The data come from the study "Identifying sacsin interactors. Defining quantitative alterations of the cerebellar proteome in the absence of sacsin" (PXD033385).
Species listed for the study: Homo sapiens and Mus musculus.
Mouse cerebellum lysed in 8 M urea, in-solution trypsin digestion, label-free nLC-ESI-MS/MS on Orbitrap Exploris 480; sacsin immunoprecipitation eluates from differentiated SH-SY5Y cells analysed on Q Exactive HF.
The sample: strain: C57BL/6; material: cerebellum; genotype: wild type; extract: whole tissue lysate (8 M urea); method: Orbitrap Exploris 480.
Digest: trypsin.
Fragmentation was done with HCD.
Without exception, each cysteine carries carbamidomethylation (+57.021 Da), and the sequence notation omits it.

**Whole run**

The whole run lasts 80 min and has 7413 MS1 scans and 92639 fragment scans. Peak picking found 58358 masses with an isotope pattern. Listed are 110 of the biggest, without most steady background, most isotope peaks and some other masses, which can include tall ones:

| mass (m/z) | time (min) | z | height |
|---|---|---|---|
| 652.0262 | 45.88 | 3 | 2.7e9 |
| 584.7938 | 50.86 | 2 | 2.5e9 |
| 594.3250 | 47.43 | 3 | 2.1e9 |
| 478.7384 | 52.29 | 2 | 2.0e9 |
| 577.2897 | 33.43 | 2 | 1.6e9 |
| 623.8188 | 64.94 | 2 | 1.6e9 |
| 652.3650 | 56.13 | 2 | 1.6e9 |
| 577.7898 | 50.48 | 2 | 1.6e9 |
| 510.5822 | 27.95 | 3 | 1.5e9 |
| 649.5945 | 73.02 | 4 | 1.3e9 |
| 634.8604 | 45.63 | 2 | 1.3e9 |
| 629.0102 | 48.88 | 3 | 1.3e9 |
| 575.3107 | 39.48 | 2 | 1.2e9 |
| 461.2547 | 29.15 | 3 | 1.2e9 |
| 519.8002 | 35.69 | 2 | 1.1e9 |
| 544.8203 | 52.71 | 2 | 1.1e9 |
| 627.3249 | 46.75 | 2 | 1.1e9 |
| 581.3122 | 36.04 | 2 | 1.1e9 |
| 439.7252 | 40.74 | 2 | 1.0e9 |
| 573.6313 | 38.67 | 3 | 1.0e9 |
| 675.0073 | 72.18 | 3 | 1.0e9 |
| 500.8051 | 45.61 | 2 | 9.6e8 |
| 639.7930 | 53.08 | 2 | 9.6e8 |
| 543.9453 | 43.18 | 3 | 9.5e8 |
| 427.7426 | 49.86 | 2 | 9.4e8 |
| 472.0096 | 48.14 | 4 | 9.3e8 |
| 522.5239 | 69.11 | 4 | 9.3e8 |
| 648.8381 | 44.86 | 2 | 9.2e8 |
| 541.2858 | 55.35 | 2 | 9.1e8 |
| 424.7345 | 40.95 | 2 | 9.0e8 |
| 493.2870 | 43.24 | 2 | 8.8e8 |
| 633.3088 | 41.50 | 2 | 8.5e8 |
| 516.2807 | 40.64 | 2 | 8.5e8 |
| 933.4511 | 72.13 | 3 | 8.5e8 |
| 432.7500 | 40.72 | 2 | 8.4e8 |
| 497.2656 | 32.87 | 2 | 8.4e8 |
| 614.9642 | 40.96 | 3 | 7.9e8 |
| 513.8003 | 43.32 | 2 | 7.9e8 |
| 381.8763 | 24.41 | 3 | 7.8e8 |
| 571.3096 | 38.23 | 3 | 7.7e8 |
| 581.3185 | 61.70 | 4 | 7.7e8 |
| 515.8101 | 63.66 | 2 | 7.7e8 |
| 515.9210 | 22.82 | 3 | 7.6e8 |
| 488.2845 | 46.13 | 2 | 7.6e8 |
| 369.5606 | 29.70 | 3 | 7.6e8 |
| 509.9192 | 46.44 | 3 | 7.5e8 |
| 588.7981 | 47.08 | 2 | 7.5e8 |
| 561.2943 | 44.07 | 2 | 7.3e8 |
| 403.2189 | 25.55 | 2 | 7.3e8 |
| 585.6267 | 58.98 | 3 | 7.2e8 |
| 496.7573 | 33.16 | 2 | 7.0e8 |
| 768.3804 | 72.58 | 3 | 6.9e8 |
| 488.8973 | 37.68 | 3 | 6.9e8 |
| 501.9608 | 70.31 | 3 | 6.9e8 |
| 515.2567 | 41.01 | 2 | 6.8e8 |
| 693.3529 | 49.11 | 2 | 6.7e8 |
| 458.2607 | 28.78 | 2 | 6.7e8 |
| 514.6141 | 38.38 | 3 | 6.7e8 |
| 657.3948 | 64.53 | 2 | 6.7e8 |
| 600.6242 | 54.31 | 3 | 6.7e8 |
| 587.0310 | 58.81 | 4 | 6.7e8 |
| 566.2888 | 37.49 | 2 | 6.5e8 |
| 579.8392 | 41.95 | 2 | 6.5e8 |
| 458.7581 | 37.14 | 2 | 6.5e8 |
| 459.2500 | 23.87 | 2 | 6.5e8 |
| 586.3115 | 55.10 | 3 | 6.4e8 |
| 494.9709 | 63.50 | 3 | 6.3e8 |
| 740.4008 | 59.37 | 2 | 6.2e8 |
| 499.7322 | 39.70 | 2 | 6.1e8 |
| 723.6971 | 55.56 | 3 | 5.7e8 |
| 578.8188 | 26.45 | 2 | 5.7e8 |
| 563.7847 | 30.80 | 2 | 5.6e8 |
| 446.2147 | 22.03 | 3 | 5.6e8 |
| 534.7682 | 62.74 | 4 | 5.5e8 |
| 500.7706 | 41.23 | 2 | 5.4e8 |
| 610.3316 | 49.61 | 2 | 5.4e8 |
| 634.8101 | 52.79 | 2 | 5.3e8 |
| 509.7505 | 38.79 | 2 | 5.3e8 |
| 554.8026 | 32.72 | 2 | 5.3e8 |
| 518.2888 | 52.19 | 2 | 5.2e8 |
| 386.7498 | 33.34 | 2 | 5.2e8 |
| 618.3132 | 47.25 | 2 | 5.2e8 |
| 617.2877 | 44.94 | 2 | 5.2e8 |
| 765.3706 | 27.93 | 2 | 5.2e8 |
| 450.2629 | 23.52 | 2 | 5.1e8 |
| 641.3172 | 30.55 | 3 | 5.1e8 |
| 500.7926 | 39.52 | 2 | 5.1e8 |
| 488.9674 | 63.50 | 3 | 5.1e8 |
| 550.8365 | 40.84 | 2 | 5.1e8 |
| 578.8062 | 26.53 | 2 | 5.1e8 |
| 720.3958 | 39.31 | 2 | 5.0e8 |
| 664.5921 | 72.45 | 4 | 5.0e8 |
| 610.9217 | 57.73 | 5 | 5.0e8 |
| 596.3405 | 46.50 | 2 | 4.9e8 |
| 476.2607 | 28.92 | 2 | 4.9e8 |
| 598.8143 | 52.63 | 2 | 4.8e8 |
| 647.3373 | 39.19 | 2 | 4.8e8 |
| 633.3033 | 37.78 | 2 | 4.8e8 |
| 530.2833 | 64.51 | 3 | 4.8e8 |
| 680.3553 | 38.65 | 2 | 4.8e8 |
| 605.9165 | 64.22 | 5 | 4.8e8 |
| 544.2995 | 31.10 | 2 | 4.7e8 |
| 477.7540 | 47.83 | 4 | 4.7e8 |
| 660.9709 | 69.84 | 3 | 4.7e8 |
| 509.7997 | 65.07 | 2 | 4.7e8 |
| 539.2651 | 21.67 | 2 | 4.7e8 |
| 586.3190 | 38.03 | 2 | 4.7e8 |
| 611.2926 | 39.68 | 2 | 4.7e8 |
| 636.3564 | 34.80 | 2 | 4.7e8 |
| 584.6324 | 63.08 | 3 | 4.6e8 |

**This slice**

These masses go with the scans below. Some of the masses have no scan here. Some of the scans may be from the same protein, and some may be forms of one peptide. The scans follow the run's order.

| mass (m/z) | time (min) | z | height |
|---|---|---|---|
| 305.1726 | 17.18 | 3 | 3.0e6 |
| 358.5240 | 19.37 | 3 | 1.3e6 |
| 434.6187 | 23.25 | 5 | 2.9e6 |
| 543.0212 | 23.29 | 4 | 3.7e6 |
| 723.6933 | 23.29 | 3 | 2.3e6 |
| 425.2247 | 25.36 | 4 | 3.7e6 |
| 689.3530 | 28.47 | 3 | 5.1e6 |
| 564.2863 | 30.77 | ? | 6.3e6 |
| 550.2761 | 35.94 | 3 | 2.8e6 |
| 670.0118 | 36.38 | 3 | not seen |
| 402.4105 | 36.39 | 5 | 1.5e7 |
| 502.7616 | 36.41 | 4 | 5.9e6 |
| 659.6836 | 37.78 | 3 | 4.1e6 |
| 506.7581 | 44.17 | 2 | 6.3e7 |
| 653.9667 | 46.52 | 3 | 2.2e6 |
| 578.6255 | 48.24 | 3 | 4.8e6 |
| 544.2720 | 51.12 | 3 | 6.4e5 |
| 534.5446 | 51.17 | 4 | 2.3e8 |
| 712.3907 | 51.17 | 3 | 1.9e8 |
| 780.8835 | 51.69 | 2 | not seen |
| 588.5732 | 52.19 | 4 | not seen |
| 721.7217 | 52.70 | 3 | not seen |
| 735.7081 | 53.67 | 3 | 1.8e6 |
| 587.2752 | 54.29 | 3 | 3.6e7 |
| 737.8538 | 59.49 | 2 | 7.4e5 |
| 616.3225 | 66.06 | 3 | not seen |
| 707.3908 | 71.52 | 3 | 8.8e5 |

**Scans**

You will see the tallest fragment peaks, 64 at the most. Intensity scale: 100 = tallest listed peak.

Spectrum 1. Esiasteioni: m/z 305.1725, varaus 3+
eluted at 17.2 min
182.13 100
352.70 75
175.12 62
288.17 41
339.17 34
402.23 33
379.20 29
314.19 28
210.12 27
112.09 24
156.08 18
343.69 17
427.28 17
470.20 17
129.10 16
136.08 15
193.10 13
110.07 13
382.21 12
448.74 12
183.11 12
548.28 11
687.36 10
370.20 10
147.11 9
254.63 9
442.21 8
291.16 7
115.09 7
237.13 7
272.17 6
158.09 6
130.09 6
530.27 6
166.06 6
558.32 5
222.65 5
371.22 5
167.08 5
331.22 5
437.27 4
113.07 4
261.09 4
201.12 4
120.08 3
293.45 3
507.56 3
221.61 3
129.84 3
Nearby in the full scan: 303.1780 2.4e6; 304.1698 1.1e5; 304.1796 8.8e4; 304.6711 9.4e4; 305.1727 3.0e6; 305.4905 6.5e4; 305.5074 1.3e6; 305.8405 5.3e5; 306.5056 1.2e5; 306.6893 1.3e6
Fragment assignments: nothing assigned
Leading candidate: no confident match

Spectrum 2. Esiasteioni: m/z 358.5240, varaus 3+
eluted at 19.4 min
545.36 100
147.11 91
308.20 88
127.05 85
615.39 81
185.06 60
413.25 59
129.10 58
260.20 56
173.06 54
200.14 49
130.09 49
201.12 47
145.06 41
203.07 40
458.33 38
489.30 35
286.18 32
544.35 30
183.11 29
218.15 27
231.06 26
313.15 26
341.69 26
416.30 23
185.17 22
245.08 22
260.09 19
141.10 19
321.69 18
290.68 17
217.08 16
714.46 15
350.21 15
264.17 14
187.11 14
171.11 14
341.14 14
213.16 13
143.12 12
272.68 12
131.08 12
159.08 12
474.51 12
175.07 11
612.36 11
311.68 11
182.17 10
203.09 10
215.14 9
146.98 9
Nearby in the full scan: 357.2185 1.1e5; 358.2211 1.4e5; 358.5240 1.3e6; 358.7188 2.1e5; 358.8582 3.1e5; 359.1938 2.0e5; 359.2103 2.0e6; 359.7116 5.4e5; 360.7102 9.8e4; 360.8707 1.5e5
Fragment assignments:
147.11,y1
416.30,y3
544.35,y4
272.68,y4^2
615.39,y5
308.20,y5^2
714.46,y6
231.06,b2
129.10,y1-H2O
130.09,y1-NH3
200.14,y3-NH3^2
413.25,y7-H2O^2
203.07,a2
Leading candidate: DDEVAQLRK
How sure: near certain

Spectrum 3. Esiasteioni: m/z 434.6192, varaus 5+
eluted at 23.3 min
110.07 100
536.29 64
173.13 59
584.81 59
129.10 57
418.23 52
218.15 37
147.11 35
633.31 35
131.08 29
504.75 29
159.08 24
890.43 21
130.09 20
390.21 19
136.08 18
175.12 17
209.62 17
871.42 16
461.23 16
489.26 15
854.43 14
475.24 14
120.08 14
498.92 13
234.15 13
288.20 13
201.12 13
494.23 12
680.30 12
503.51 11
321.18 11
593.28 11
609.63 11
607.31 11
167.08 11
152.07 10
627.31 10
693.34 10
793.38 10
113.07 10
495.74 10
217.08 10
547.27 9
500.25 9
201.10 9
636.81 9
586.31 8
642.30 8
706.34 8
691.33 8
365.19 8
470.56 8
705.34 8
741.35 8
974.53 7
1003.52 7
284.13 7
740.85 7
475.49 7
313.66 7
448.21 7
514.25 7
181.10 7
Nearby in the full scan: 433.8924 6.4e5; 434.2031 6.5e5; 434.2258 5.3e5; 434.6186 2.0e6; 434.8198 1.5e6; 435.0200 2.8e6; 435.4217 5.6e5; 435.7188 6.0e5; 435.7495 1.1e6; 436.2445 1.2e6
Fragment assignments:
147.11,y1
234.15,y2
321.18,y3
418.23,y4
209.62,y4^2
489.26,y5
313.66,y6^2
871.42,y9
504.75,y10^2
609.63,y17^3
633.31,y18^3
159.08,b2
693.34,b13^2
129.10,y1-H2O
130.09,y1-NH3
201.10,y4-NH3^2
495.74,y10-H2O^2
131.08,a2
110.07,immonium H
136.08,immonium Y
Leading candidate: ASLASRYDSPLHSASHAPSSK
How sure: near certain

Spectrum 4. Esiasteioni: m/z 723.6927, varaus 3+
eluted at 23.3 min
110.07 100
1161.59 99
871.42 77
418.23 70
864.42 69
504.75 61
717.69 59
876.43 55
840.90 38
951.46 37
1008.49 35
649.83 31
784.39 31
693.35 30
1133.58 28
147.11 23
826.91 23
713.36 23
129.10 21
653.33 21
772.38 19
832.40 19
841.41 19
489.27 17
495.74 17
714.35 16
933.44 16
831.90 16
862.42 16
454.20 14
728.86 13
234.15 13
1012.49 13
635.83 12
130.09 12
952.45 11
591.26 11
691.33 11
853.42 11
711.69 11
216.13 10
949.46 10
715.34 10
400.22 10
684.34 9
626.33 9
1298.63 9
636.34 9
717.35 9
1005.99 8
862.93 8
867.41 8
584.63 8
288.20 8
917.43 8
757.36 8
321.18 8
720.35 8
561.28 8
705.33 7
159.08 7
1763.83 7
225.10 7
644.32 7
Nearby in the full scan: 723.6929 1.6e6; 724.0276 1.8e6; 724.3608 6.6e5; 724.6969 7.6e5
The same neutral mass as scan 3, in a different charge state and at about the same time. Recurring here: scan 3's b13^2, y1, y2, y3, y4, y5, y9 and y10^2.
Fragment assignments:
147.11,y1
234.15,y2
321.18,y3
418.23,y4
489.27,y5
626.33,y6
713.36,y7
784.39,y8
871.42,y9
1008.49,y10
504.75,y10^2
561.28,y11^2
653.33,y13^2
949.46,y18^2
1005.99,y19^2
159.08,b2
864.42,b8
951.46,b9
1161.59,b11
1298.63,b12
649.83,b12^2
693.35,b13^2
728.86,b14^2
772.38,b15^2
840.90,b16^2
876.43,b17^2
129.10,y1-H2O
130.09,y1-NH3
216.13,y2-H2O
400.22,y4-H2O
853.42,y9-H2O
495.74,y10-H2O^2
644.32,y13-H2O^2
933.44,b9-H2O
684.34,b13-H2O^2
720.35,b14-NH3^2
831.90,b16-H2O^2
832.40,b16-NH3^2
717.69,p-H2O^3
225.10,int. HS
110.07,immonium H
Leading candidate: ASLASRYDSPLHSASHAPSSK
How sure: near certain

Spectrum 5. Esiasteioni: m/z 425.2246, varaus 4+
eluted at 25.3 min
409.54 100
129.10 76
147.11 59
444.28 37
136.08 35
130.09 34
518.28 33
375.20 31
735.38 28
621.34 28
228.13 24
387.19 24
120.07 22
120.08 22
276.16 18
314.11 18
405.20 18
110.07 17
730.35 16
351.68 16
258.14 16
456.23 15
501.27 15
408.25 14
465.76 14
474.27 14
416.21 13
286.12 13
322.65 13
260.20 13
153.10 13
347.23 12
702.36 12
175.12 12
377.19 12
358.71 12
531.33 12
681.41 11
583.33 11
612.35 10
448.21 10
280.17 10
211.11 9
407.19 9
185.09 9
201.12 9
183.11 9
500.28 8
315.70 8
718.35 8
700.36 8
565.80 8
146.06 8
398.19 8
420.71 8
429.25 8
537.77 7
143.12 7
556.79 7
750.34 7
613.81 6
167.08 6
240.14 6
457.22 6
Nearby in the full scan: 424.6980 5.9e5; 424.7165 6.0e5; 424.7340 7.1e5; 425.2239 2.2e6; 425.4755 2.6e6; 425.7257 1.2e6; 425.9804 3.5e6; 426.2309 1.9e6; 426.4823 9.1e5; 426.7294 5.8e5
Fragment assignments:
147.11,y1
260.20,y2
347.23,y3
444.28,y4
583.33,b5
420.71,b7^2
456.23,b8^2
537.77,b9^2
129.10,y1-H2O
130.09,y1-NH3
136.08,immonium Y
Leading candidate: SKRPNPCAYT[-18.0106]PPSLK
How sure: very likely

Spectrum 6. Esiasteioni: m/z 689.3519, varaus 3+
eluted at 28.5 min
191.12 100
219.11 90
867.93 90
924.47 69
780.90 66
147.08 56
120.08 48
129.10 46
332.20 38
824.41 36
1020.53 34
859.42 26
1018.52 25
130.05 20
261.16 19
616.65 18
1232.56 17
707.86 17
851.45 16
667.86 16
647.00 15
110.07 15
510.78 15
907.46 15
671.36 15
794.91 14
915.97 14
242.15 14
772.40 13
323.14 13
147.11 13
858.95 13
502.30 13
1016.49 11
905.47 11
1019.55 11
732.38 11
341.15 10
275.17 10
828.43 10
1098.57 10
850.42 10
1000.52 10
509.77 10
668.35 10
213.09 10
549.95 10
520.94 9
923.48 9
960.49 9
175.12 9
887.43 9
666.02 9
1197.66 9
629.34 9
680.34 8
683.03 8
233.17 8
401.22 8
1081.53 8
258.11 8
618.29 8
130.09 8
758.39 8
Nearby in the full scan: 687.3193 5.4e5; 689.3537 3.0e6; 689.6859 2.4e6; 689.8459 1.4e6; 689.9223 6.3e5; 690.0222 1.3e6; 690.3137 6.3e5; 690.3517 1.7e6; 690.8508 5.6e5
Fragment assignments:
147.08,y1
275.17,y2
618.29,y6
828.43,y8
1098.57,y10
1197.66,y11
667.86,y12^2
732.38,y13^2
780.90,y14^2
824.41,y15^2
924.47,y17^2
616.65,y17^3
219.11,b2
332.20,b3
668.35,b12^2
867.93,b16^2
960.49,b18^2
130.05,y1-NH3
1081.53,y10-NH3
915.97,y17-NH3^2
401.22,b4-H2O
859.42,b16-NH3^2
887.43,b17-H2O^2
191.12,a2
233.17,int. FL-CO
261.16,int. FL
110.07,immonium H
120.08,immonium F
Leading candidate: AFLSSPEHVNRPINGN[+0.9840]GKQ
How sure: likely
Close rivals: AFLSSPEHVNRPIN[+0.9840]GNGKQ - long shot
Positional isomers that this scan does not fully resolve.

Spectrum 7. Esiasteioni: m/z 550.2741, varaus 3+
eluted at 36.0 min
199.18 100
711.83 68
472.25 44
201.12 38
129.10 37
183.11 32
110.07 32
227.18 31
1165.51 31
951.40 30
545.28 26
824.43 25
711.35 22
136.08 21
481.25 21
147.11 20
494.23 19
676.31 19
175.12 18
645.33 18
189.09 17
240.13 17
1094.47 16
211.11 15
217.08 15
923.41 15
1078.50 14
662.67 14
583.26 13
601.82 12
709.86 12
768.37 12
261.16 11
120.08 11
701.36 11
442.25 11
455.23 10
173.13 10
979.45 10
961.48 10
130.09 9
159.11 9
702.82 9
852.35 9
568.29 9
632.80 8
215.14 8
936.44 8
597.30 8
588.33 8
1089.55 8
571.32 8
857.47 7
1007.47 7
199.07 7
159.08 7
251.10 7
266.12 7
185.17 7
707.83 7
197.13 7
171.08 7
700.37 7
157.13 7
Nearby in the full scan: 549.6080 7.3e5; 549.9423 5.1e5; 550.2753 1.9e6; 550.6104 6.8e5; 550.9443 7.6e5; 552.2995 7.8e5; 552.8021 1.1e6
Fragment assignments:
147.11,y1
261.16,y2
472.25,y4
571.32,y5
979.45,y9
1094.47,y10
1165.51,y11
583.26,y11^2
632.80,y12^2
676.31,y13^2
711.83,y14^2
768.37,y15^2
227.18,b2
936.44,b9
1007.47,b10
1078.50,b11
129.10,y1-H2O
130.09,y1-NH3
455.23,y4-NH3
702.82,y14-H2O^2
199.18,a2
159.08,int. AS
197.13,int. VP
Leading candidate: LIASVADDEAAVPNNK, carrying a sodium ion in place of a proton (+21.982 Da) at an undetermined site
How sure: very likely

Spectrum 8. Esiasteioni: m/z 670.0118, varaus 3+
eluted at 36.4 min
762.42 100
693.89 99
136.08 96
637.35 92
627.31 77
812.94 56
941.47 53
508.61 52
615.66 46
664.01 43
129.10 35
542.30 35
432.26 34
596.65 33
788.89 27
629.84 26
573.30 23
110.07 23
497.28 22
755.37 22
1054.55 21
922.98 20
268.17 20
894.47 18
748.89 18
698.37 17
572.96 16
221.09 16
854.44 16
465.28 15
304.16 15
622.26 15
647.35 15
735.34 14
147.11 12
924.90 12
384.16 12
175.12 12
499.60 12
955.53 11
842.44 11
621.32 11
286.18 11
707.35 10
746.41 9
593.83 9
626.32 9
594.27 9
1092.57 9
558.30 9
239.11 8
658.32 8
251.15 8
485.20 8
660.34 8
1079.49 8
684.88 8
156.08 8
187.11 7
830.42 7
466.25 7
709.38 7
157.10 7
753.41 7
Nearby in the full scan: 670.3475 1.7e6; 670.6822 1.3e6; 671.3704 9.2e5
Fragment assignments:
147.11,y1
432.26,y3
465.28,y7^2
593.83,y10^2
637.35,y11^2
693.89,y12^2
762.42,y13^2
812.94,y14^2
542.30,y14^3
894.47,y15^2
596.65,y15^3
922.98,y16^2
615.66,y16^3
221.09,b2
384.16,b3
485.20,b4
622.26,b5
735.34,b6
1079.49,b10
788.89,b14^2
129.10,y1-H2O
684.88,y12-H2O^2
753.41,y13-H2O^2
594.27,a5
707.35,a6
664.01,p-H2O^3
239.11,int. TH
251.15,int. HL
110.07,immonium H
136.08,immonium Y
Leading candidate: YGYTHLSAGELLRDERK
How sure: near certain
Likely co-fragmented peptide: VSVISVEEPPQR (2+, m/z 670.36): y1 175.12, b2 187.11, b3 286.18, y4 497.28, y5 626.32, y6 755.37, y7 854.44, y8 941.47, y9 1054.55

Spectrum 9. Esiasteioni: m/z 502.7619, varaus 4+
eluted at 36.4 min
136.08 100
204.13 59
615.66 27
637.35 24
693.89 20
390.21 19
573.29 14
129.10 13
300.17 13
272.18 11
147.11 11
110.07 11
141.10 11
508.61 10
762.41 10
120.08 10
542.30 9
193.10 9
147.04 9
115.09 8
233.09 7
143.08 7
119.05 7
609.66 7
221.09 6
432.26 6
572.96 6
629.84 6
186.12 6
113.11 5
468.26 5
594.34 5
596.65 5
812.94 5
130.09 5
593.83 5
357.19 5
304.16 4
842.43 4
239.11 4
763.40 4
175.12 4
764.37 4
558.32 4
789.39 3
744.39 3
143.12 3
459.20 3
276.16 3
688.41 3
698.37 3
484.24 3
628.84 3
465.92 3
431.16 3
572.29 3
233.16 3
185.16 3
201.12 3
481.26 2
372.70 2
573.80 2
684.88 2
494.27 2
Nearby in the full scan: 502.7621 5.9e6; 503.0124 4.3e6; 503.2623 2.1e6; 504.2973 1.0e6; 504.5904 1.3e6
The same neutral mass as scan 8, at another charge and at about the same time. Recurring here: that scan's y10^2, y11^2, y12^2, y13^2, y14^2, y14^3, y15^3 and y16^3.
Fragment assignments:
147.11,y1
432.26,y3
558.32,y9^2
593.83,y10^2
637.35,y11^2
693.89,y12^2
762.41,y13^2
508.61,y13^3
812.94,y14^2
542.30,y14^3
596.65,y15^3
615.66,y16^3
221.09,b2
129.10,y1-H2O
130.09,y1-NH3
684.88,y12-H2O^2
193.10,a2
201.12,int. LS
239.11,int. TH
459.20,int. GYTH
110.07,immonium H
136.08,immonium Y
Leading candidate: YGYTHLSAGELLRDERK
How sure: near certain

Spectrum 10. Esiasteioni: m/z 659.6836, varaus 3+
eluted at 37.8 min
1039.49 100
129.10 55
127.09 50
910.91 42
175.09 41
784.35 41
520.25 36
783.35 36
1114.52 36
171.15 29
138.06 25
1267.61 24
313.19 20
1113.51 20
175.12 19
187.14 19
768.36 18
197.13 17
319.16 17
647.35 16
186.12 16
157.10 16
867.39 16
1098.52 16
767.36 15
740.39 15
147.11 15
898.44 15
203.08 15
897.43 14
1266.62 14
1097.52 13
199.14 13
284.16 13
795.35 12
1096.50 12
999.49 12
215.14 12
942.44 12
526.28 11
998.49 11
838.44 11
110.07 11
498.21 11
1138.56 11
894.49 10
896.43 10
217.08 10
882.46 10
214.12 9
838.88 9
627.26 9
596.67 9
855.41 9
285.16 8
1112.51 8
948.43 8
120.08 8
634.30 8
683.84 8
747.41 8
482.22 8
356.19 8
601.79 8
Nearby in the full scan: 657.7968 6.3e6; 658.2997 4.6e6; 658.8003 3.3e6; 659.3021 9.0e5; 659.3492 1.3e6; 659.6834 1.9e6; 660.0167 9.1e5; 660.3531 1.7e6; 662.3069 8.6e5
Fragment assignments:
147.11,y1
526.28,y4
838.44,y7
1267.61,y11
634.30,y11^2
683.84,y12^2
740.39,y13^2
215.14,b2
129.10,y1-H2O
197.13,b2-H2O
284.16,b3-H2O
187.14,a2
110.07,immonium H
Leading candidate: ITSPVLVGEENNVVHNQK
How sure: very likely

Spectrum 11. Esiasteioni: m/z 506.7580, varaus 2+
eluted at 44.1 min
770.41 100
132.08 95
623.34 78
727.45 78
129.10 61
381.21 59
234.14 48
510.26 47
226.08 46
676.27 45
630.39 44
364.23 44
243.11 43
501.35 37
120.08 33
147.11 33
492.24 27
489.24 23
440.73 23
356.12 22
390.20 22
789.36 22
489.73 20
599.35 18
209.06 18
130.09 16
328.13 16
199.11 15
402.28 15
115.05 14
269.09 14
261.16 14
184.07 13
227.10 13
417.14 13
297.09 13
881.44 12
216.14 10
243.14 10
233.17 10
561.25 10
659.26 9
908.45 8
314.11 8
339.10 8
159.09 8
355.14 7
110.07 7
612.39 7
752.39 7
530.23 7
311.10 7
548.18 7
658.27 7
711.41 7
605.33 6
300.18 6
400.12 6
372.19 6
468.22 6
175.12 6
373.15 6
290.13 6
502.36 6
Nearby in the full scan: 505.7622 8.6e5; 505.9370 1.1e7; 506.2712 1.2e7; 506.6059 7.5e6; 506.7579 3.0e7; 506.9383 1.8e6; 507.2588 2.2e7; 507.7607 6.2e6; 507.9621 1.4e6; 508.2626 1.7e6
Fragment assignments:
147.11,y1
234.14,y2
381.21,y3
510.26,y4
623.34,y5
770.41,y6
243.11,b2
129.10,y1-H2O
130.09,y1-NH3
216.14,y2-H2O
492.24,y4-H2O
605.33,y5-H2O
752.39,y6-H2O
881.44,y7-NH3
440.73,y7-H2O^2
226.08,b2-NH3
373.15,b3-NH3
233.17,int. FL-CO
243.14,int. LE
261.16,int. FL
372.19,int. FLE-H2O
390.20,int. FLE
120.08,immonium F
Leading candidate: NQFLEFSK
How sure: near certain
Likely co-fragmented peptide: KMWDDLPEVVRK (3+, m/z 505.94): y3 402.28, y4 501.35, b4 561.25, y5 630.39, b5 676.27, y6 727.45, b6 789.36

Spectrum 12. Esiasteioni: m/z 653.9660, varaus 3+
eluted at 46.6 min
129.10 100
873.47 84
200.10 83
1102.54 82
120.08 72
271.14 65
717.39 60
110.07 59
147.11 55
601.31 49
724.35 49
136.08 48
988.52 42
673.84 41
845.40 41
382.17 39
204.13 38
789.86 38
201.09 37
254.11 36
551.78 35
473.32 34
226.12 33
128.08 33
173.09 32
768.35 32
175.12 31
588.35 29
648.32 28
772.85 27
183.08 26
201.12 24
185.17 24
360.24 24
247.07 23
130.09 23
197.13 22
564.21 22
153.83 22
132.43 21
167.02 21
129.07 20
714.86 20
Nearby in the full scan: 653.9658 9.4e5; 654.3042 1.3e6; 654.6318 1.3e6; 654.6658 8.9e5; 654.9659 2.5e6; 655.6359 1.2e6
Fragment assignments:
147.11,y1
204.13,y2
360.24,y3
473.32,y4
588.35,y5
717.39,y6
873.47,y8
988.52,y9
1102.54,y10
551.78,y10^2
601.31,y11^2
724.35,y13^2
789.86,y14^2
183.08,b2
254.11,b3
382.17,b4
129.10,y1-H2O
130.09,y1-NH3
226.12,a3
200.10,int. AQ
247.07,int. MD
271.14,int. AAQ
Leading candidate: [-18.0106]-EAAQMDMVNDGVEDLRGK
How sure: likely

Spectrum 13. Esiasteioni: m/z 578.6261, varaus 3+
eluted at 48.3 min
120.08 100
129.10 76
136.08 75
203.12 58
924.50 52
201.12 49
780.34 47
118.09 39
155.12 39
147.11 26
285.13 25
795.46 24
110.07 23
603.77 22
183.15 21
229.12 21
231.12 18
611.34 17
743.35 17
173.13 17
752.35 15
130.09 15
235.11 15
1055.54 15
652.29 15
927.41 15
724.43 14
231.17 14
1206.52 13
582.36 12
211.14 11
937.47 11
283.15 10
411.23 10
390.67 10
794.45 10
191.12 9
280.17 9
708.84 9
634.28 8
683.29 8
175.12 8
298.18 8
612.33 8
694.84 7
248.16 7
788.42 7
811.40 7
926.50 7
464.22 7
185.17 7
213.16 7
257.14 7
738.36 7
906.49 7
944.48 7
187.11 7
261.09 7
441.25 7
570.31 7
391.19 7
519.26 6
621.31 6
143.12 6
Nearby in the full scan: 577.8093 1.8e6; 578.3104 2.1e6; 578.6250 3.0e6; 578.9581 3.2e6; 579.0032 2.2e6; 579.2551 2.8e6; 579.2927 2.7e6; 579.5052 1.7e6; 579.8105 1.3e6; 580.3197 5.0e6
Fragment assignments:
118.09,y1
231.17,y2
519.26,b4
634.28,b5
1206.52,b10
603.77,b10^2
652.29,b11^2
708.84,b12^2
752.35,b13^2
213.16,y2-H2O
743.35,b13-H2O^2
235.11,a2
280.17,int. PLS-H2O
298.18,int. PLS
120.08,immonium F
Leading candidate: DFKQDGEKEEPLSIV
How sure: near certain
Likely co-fragmented peptide: VMEALSLYTK (2+, m/z 577.81): y1 147.11, b2 231.12, y2 248.16, y3 411.23, y5 611.34, y6 724.43, y7 795.46, y8 924.50, y9 1055.54

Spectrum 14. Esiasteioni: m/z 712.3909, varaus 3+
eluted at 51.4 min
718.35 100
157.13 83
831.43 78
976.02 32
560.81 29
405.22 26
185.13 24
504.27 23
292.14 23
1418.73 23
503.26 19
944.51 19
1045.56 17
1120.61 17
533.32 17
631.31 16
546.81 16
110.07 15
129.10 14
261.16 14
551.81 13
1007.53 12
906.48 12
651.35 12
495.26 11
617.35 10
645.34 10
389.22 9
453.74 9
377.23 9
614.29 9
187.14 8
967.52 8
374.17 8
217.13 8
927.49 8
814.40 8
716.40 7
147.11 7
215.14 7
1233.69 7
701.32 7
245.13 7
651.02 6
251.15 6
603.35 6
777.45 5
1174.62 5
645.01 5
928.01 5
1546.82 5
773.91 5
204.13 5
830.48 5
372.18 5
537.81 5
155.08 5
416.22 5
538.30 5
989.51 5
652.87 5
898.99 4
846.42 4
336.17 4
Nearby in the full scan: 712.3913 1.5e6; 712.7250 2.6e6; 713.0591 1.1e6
Fragment assignments:
147.11,y1
204.13,y2
261.16,y3
389.22,y4
503.26,y5
631.31,y6
718.35,y7
831.43,y8
416.22,y8^2
944.51,y9
1045.56,y10
1418.73,y13
1546.82,y14
773.91,y14^2
898.99,y16^2
927.49,y17^2
976.02,y18^2
651.02,y18^3
185.13,b2
652.87,b12^2
129.10,y1-H2O
372.18,y4-NH3
614.29,y6-NH3
701.32,y7-NH3
814.40,y8-NH3
967.52,y18-NH3^2
157.13,a2
155.08,int. PG
187.14,int. TL-CO
215.14,int. TL
217.13,int. PF-CO
245.13,int. PF
251.15,int. HL
292.14,int. PGH
374.17,int. PFE
405.22,int. LPGH
533.32,int. PGHLK
110.07,immonium H
651.35,y18^3 iso1
Leading candidate: ALPGHLKPFETLLSQNQGGK
How sure: near certain

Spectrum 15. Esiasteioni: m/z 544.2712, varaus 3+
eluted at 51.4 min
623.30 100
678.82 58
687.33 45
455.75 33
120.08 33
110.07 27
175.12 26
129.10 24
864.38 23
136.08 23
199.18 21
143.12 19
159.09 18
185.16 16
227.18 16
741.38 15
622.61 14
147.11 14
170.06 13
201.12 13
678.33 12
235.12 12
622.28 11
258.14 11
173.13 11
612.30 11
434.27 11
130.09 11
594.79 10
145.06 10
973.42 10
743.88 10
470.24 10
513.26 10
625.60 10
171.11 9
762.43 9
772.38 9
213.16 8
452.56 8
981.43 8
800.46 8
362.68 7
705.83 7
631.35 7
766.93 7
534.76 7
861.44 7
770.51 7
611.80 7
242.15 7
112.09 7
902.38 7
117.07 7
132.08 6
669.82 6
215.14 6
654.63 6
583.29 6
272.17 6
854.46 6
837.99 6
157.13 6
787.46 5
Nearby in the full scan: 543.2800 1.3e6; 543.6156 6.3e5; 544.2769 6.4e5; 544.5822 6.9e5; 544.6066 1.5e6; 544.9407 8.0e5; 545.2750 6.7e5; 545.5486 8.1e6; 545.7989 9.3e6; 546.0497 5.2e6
Fragment assignments:
175.12,y1
455.75,y7^2
513.26,y8^2
594.79,y9^2
623.30,y10^2
687.33,y11^2
743.88,y12^2
772.38,y13^2
145.06,b2
258.14,b3
762.43,y6-NH3
678.33,y11-H2O^2
678.82,y11-NH3^2
117.07,a2
143.12,int. GL-CO
171.11,int. GL
242.15,int. LQ
112.09,immonium R-NH3
120.08,immonium F
136.08,immonium Y
Leading candidate: SGLQGYDMSTFIRR
How sure: near certain

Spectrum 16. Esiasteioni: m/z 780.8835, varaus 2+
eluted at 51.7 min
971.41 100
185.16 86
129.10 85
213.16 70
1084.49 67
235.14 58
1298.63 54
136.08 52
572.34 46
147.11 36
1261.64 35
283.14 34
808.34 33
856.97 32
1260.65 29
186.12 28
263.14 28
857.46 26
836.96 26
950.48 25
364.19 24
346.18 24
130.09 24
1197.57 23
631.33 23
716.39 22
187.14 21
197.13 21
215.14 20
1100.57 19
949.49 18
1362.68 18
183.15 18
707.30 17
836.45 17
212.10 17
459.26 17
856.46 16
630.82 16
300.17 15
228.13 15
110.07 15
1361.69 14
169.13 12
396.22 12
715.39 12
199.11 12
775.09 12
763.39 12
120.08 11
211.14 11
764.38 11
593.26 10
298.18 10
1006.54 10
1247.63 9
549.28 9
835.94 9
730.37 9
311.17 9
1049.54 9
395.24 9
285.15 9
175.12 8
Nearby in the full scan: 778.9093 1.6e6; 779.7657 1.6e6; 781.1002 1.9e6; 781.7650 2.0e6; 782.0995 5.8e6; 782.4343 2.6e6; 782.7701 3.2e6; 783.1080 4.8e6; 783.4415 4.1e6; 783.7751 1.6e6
Fragment assignments:
147.11,y1
593.26,y5
707.30,y6
808.34,y7
971.41,y8
1084.49,y9
1197.57,y10
1298.63,y11
263.14,b2
364.19,b3
129.10,y1-H2O
130.09,y1-NH3
186.12,y2-H2O
283.14,y3-H2O
346.18,b3-H2O
459.26,b4-H2O
572.34,b5-H2O
836.45,b7-H2O
235.14,a2
187.14,int. TL-CO
197.13,int. TL-H2O
215.14,int. TL
136.08,immonium Y
Leading candidate: YVTLIYTNYEN[-17.0265]GK
How sure: likely
Close rivals: YVTLIYTN[-17.0265]YENGK - long shot
Positional isomers that this scan does not fully resolve.

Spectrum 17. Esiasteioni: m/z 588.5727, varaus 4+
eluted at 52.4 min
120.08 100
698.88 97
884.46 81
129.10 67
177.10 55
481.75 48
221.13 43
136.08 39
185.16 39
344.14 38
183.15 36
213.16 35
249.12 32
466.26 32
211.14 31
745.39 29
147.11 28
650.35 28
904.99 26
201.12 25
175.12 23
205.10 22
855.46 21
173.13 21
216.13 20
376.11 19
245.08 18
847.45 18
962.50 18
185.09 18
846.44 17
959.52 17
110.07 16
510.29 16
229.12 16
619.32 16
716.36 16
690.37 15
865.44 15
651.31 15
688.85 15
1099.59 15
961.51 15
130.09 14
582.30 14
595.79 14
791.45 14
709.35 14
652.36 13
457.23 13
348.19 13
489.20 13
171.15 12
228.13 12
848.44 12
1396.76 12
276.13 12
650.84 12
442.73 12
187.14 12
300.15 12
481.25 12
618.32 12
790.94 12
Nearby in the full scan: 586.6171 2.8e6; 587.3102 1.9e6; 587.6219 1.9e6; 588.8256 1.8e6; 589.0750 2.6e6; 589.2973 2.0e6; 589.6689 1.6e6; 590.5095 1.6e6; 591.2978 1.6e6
Fragment assignments:
175.12,y1
650.35,y6
884.46,y8
442.73,y8^2
1099.59,y10
1396.76,y13
698.88,y13^2
466.26,y13^3
790.94,y15^2
855.46,y16^2
904.99,y17^2
205.10,b2
690.37,y13-NH3^2
177.10,a2
300.15,int. VEA
510.29,int. PLVEA
110.07,immonium H
120.08,immonium F
791.45,y15^2 iso1
Leading candidate: GFQPLVEALPSISKPHSTSTVR
How sure: very likely

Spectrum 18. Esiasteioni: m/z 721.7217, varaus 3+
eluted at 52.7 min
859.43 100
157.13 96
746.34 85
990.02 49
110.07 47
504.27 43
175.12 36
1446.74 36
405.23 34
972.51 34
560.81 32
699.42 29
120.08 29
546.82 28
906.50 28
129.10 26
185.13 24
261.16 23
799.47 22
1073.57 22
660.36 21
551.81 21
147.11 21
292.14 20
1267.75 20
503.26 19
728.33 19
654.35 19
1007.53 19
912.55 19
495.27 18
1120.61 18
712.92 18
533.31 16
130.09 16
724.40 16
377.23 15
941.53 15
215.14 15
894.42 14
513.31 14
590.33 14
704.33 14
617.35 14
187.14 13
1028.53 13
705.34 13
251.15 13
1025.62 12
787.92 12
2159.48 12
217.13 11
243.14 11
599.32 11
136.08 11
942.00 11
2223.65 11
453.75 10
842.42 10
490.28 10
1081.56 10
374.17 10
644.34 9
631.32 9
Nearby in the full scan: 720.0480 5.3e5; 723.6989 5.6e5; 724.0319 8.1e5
Against scan 14, this peptide measures about 27.99 Da heavier. Shared peaks include that scan's b2, y1, y3, y5 and y6. Shifted by that mass, divided by the ion's charge: scan 14's y7 to 746.34, y8 to 859.43, y9 to 972.51, y10 to 1073.57, y14^2 to 787.92.
Fragment assignments:
147.11,y1
261.16,y3
503.26,y5
631.32,y6
746.34,y7
859.43,y8
972.51,y9
1073.57,y10
787.92,y14^2
990.02,y18^2
185.13,b2
129.10,y1-H2O
130.09,y1-NH3
728.33,y7-H2O
157.13,a2
187.14,int. TL-CO
215.14,int. TL
251.15,int. HL
292.14,int. PGH
374.17,int. PFE
405.23,int. LPGH
110.07,immonium H
120.08,immonium F
Leading candidate: ALPGHLKPFETLLS[+27.9949]QNQGGK
How sure: very likely

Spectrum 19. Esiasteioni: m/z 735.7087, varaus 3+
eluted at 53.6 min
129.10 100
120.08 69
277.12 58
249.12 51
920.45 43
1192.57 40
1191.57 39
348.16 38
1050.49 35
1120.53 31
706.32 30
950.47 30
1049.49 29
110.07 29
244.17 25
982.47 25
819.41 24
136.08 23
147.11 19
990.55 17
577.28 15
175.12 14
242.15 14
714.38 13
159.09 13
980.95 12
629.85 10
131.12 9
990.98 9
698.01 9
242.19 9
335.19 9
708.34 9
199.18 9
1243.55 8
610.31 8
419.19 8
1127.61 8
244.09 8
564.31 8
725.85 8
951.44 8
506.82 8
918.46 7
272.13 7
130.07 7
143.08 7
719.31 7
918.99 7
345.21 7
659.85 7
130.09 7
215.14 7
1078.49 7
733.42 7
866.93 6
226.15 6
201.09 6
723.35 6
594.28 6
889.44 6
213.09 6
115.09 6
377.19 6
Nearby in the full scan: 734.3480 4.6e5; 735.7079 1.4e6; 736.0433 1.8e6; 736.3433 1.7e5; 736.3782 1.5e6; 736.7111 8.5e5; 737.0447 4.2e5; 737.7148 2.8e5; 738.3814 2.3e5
Fragment assignments:
147.11,y1
244.17,y2
345.21,y3
733.42,y6
990.55,y9
1127.61,y10
564.31,y10^2
889.44,y15^2
982.47,y17^2
698.01,y18^3
242.19,b2
1078.49,b9
866.93,b15^2
129.10,y1-H2O
130.09,y1-NH3
226.15,y2-H2O
950.47,y17-CH4SO^2
1050.49,a9
714.38,p-CH4SO^3
110.07,immonium H
120.08,immonium F
Leading candidate: LKGEM[+15.9949]M[+15.9949]DLQHGSLFLQTPK
How sure: near certain

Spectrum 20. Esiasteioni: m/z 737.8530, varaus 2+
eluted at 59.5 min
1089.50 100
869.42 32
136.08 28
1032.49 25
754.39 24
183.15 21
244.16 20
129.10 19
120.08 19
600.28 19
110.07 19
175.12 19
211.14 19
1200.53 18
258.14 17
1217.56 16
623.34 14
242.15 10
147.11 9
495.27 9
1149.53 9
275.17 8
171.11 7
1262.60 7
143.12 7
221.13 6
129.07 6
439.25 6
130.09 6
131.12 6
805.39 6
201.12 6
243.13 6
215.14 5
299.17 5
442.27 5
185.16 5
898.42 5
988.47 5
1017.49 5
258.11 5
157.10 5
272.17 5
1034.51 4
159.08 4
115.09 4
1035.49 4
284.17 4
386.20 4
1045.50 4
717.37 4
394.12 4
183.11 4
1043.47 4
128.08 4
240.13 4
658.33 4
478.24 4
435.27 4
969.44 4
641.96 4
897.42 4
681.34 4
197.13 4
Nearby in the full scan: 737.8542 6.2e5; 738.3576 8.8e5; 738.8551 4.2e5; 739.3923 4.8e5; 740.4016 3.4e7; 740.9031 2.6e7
Fragment assignments:
175.12,y1
435.27,y3
623.34,y5
754.39,y6
869.42,y7
1032.49,y8
1089.50,y9
1217.56,y10
258.14,b3
386.20,b4
1200.53,y10-NH3
600.28,y10-H2O^2
240.13,b3-H2O
143.12,int. GL-CO
171.11,int. GL
242.15,int. LQ
299.17,int. GLQ
120.08,immonium F
136.08,immonium Y
Leading candidate: SGLQGYDMSTFIR
How sure: near certain

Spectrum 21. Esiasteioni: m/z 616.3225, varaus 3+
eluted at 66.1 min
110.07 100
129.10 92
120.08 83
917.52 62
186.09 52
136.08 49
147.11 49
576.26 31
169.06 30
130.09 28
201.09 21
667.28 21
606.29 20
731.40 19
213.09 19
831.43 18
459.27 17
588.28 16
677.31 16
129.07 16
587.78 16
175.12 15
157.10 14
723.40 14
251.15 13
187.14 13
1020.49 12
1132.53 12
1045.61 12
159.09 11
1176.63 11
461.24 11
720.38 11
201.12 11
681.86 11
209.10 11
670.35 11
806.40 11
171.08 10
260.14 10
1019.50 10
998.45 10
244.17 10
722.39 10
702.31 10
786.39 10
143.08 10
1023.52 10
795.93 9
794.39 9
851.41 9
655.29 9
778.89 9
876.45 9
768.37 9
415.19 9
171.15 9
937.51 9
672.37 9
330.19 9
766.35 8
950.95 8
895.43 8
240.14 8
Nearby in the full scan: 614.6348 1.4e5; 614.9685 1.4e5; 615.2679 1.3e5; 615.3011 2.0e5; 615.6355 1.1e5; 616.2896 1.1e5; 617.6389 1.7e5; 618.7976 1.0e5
Fragment assignments:
147.11,y1
917.52,y7
459.27,y7^2
1045.61,y8
681.86,y11^2
731.40,y12^2
795.93,y13^2
831.43,y14^2
186.09,b2
794.39,b14^2
129.10,y1-H2O
130.09,y1-NH3
722.39,y12-H2O^2
169.06,b2-NH3
120.08,immonium F
159.09,immonium W
Leading candidate: GQAEVDAMKPWLFNIK
How sure: near certain
Likely co-fragmented peptide: KMDEYVASLHLPSFDAHLTELTDDQAK (5+, m/z 615.70): b2 260.14, y4 461.24, y5 576.26, y6 677.31, y9 1020.49

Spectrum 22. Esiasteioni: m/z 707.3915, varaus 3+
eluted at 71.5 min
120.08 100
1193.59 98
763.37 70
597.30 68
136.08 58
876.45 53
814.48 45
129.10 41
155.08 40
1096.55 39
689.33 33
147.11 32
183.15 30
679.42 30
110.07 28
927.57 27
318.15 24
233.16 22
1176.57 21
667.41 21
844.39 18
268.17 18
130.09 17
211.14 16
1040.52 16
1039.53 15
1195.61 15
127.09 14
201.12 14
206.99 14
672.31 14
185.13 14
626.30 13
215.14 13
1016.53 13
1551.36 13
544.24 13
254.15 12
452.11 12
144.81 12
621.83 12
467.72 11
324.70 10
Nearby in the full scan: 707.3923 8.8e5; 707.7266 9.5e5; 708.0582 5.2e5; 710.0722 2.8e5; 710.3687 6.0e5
Fragment assignments:
147.11,y1
763.37,y7
876.45,y8
1039.53,y9
1096.55,y10
1193.59,y11
597.30,y11^2
667.41,b7
814.48,b8
927.57,b9
129.10,y1-H2O
130.09,y1-NH3
1176.57,y11-NH3
127.09,int. PG-CO
155.08,int. PG
183.15,int. IP-CO
201.12,int. LS
211.14,int. IP
268.17,int. PGI
318.15,int. PGY
120.08,immonium F
136.08,immonium Y
Leading candidate: GKTPGIIFIPGYLSNMNGIK
How sure: very likely

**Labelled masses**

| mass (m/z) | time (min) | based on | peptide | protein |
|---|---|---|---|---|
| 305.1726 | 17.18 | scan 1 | not assigned | - |
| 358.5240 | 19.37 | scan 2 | DDEVAQLRK | Ldhb |
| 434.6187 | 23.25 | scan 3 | ASLASRYDSPLHSASHAPSSK | Ablim1 |
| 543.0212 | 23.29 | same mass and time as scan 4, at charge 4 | ASLASRYDSPLHSASHAPSSK | Ablim1 |
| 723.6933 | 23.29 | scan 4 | ASLASRYDSPLHSASHAPSSK | Ablim1 |
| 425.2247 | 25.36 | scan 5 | SKRPNPCAYT[-18.0106]PPSLK | Ppp1r1b |
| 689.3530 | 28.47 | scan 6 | AFLSSPEHVNRPINGN[+0.9840]GKQ (site uncertain) | Gstp1 (or a close relative) |
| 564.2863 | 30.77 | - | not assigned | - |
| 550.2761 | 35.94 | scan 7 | LIASVADDEAAVPNNK with a sodium ion in place of a proton (+21.982 Da); the site is not settled | Ldhb |
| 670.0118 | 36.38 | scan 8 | YGYTHLSAGELLRDERK | Cmpk1 |
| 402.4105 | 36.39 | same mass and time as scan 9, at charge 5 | YGYTHLSAGELLRDERK | Cmpk1 |
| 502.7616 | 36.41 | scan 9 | YGYTHLSAGELLRDERK | Cmpk1 |
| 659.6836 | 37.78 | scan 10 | ITSPVLVGEENNVVHNQK | Arhgef12 |
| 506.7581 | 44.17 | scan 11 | NQFLEFSK | Ca4 |
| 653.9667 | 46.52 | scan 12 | [-18.0106]-EAAQMDMVNDGVEDLRGK (uncertain) | Gstp1, if the peptide is right |
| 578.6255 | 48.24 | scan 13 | DFKQDGEKEEPLSIV | Hmgn5 |
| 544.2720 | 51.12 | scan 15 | SGLQGYDMSTFIRR | Picalm |
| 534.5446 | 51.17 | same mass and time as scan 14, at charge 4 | ALPGHLKPFETLLSQNQGGK | Gstp1 (or a close relative) |
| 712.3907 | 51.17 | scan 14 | ALPGHLKPFETLLSQNQGGK | Gstp1 (or a close relative) |
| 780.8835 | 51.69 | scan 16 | YVTLIYTNYEN[-17.0265]GK (uncertain) | Gstp1, if the peptide is right |
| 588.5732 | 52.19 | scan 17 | GFQPLVEALPSISKPHSTSTVR | Ca4 |
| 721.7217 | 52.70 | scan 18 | ALPGHLKPFETLLS[+27.9949]QNQGGK | Gstp1 (or a close relative) |
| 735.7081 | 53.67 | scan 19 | LKGEM[+15.9949]M[+15.9949]DLQHGSLFLQTPK | Ldhb |
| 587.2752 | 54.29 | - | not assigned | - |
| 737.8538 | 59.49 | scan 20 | SGLQGYDMSTFIR | Picalm |
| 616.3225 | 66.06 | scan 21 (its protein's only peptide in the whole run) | GQAEVDAMKPWLFNIK | Lrrk2 (rests on one peptide) |
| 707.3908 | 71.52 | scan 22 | GKTPGIIFIPGYLSNMNGIK | Abhd10 |

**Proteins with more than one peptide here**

- Scans 2, 7 and 19: 3 peptides of L-lactate dehydrogenase B chain (Ldhb, P16125). These scans cover residues 8-23, 59-77 and 311-319 of its 334 residues.
- Scans 6, 14 and 18: 2 peptides of Glutathione S-transferase P 1 (Gstp1, P19157). These scans cover residues 122-141 and 192-210 of its 210 residues. Each could also come from a close relative. Scans 12 and 16 may belong here too.
- Scans 11 and 17: 2 peptides of Carbonic anhydrase 4 (Ca4, Q64444). These scans cover residues 172-193 and 240-247 of its 305 residues.
- Scans 15 and 20: 2 peptides of Phosphatidylinositol-binding clathrin assembly protein (Picalm, Q7M6Y3). These scans cover residues 113-126 of its 660 residues.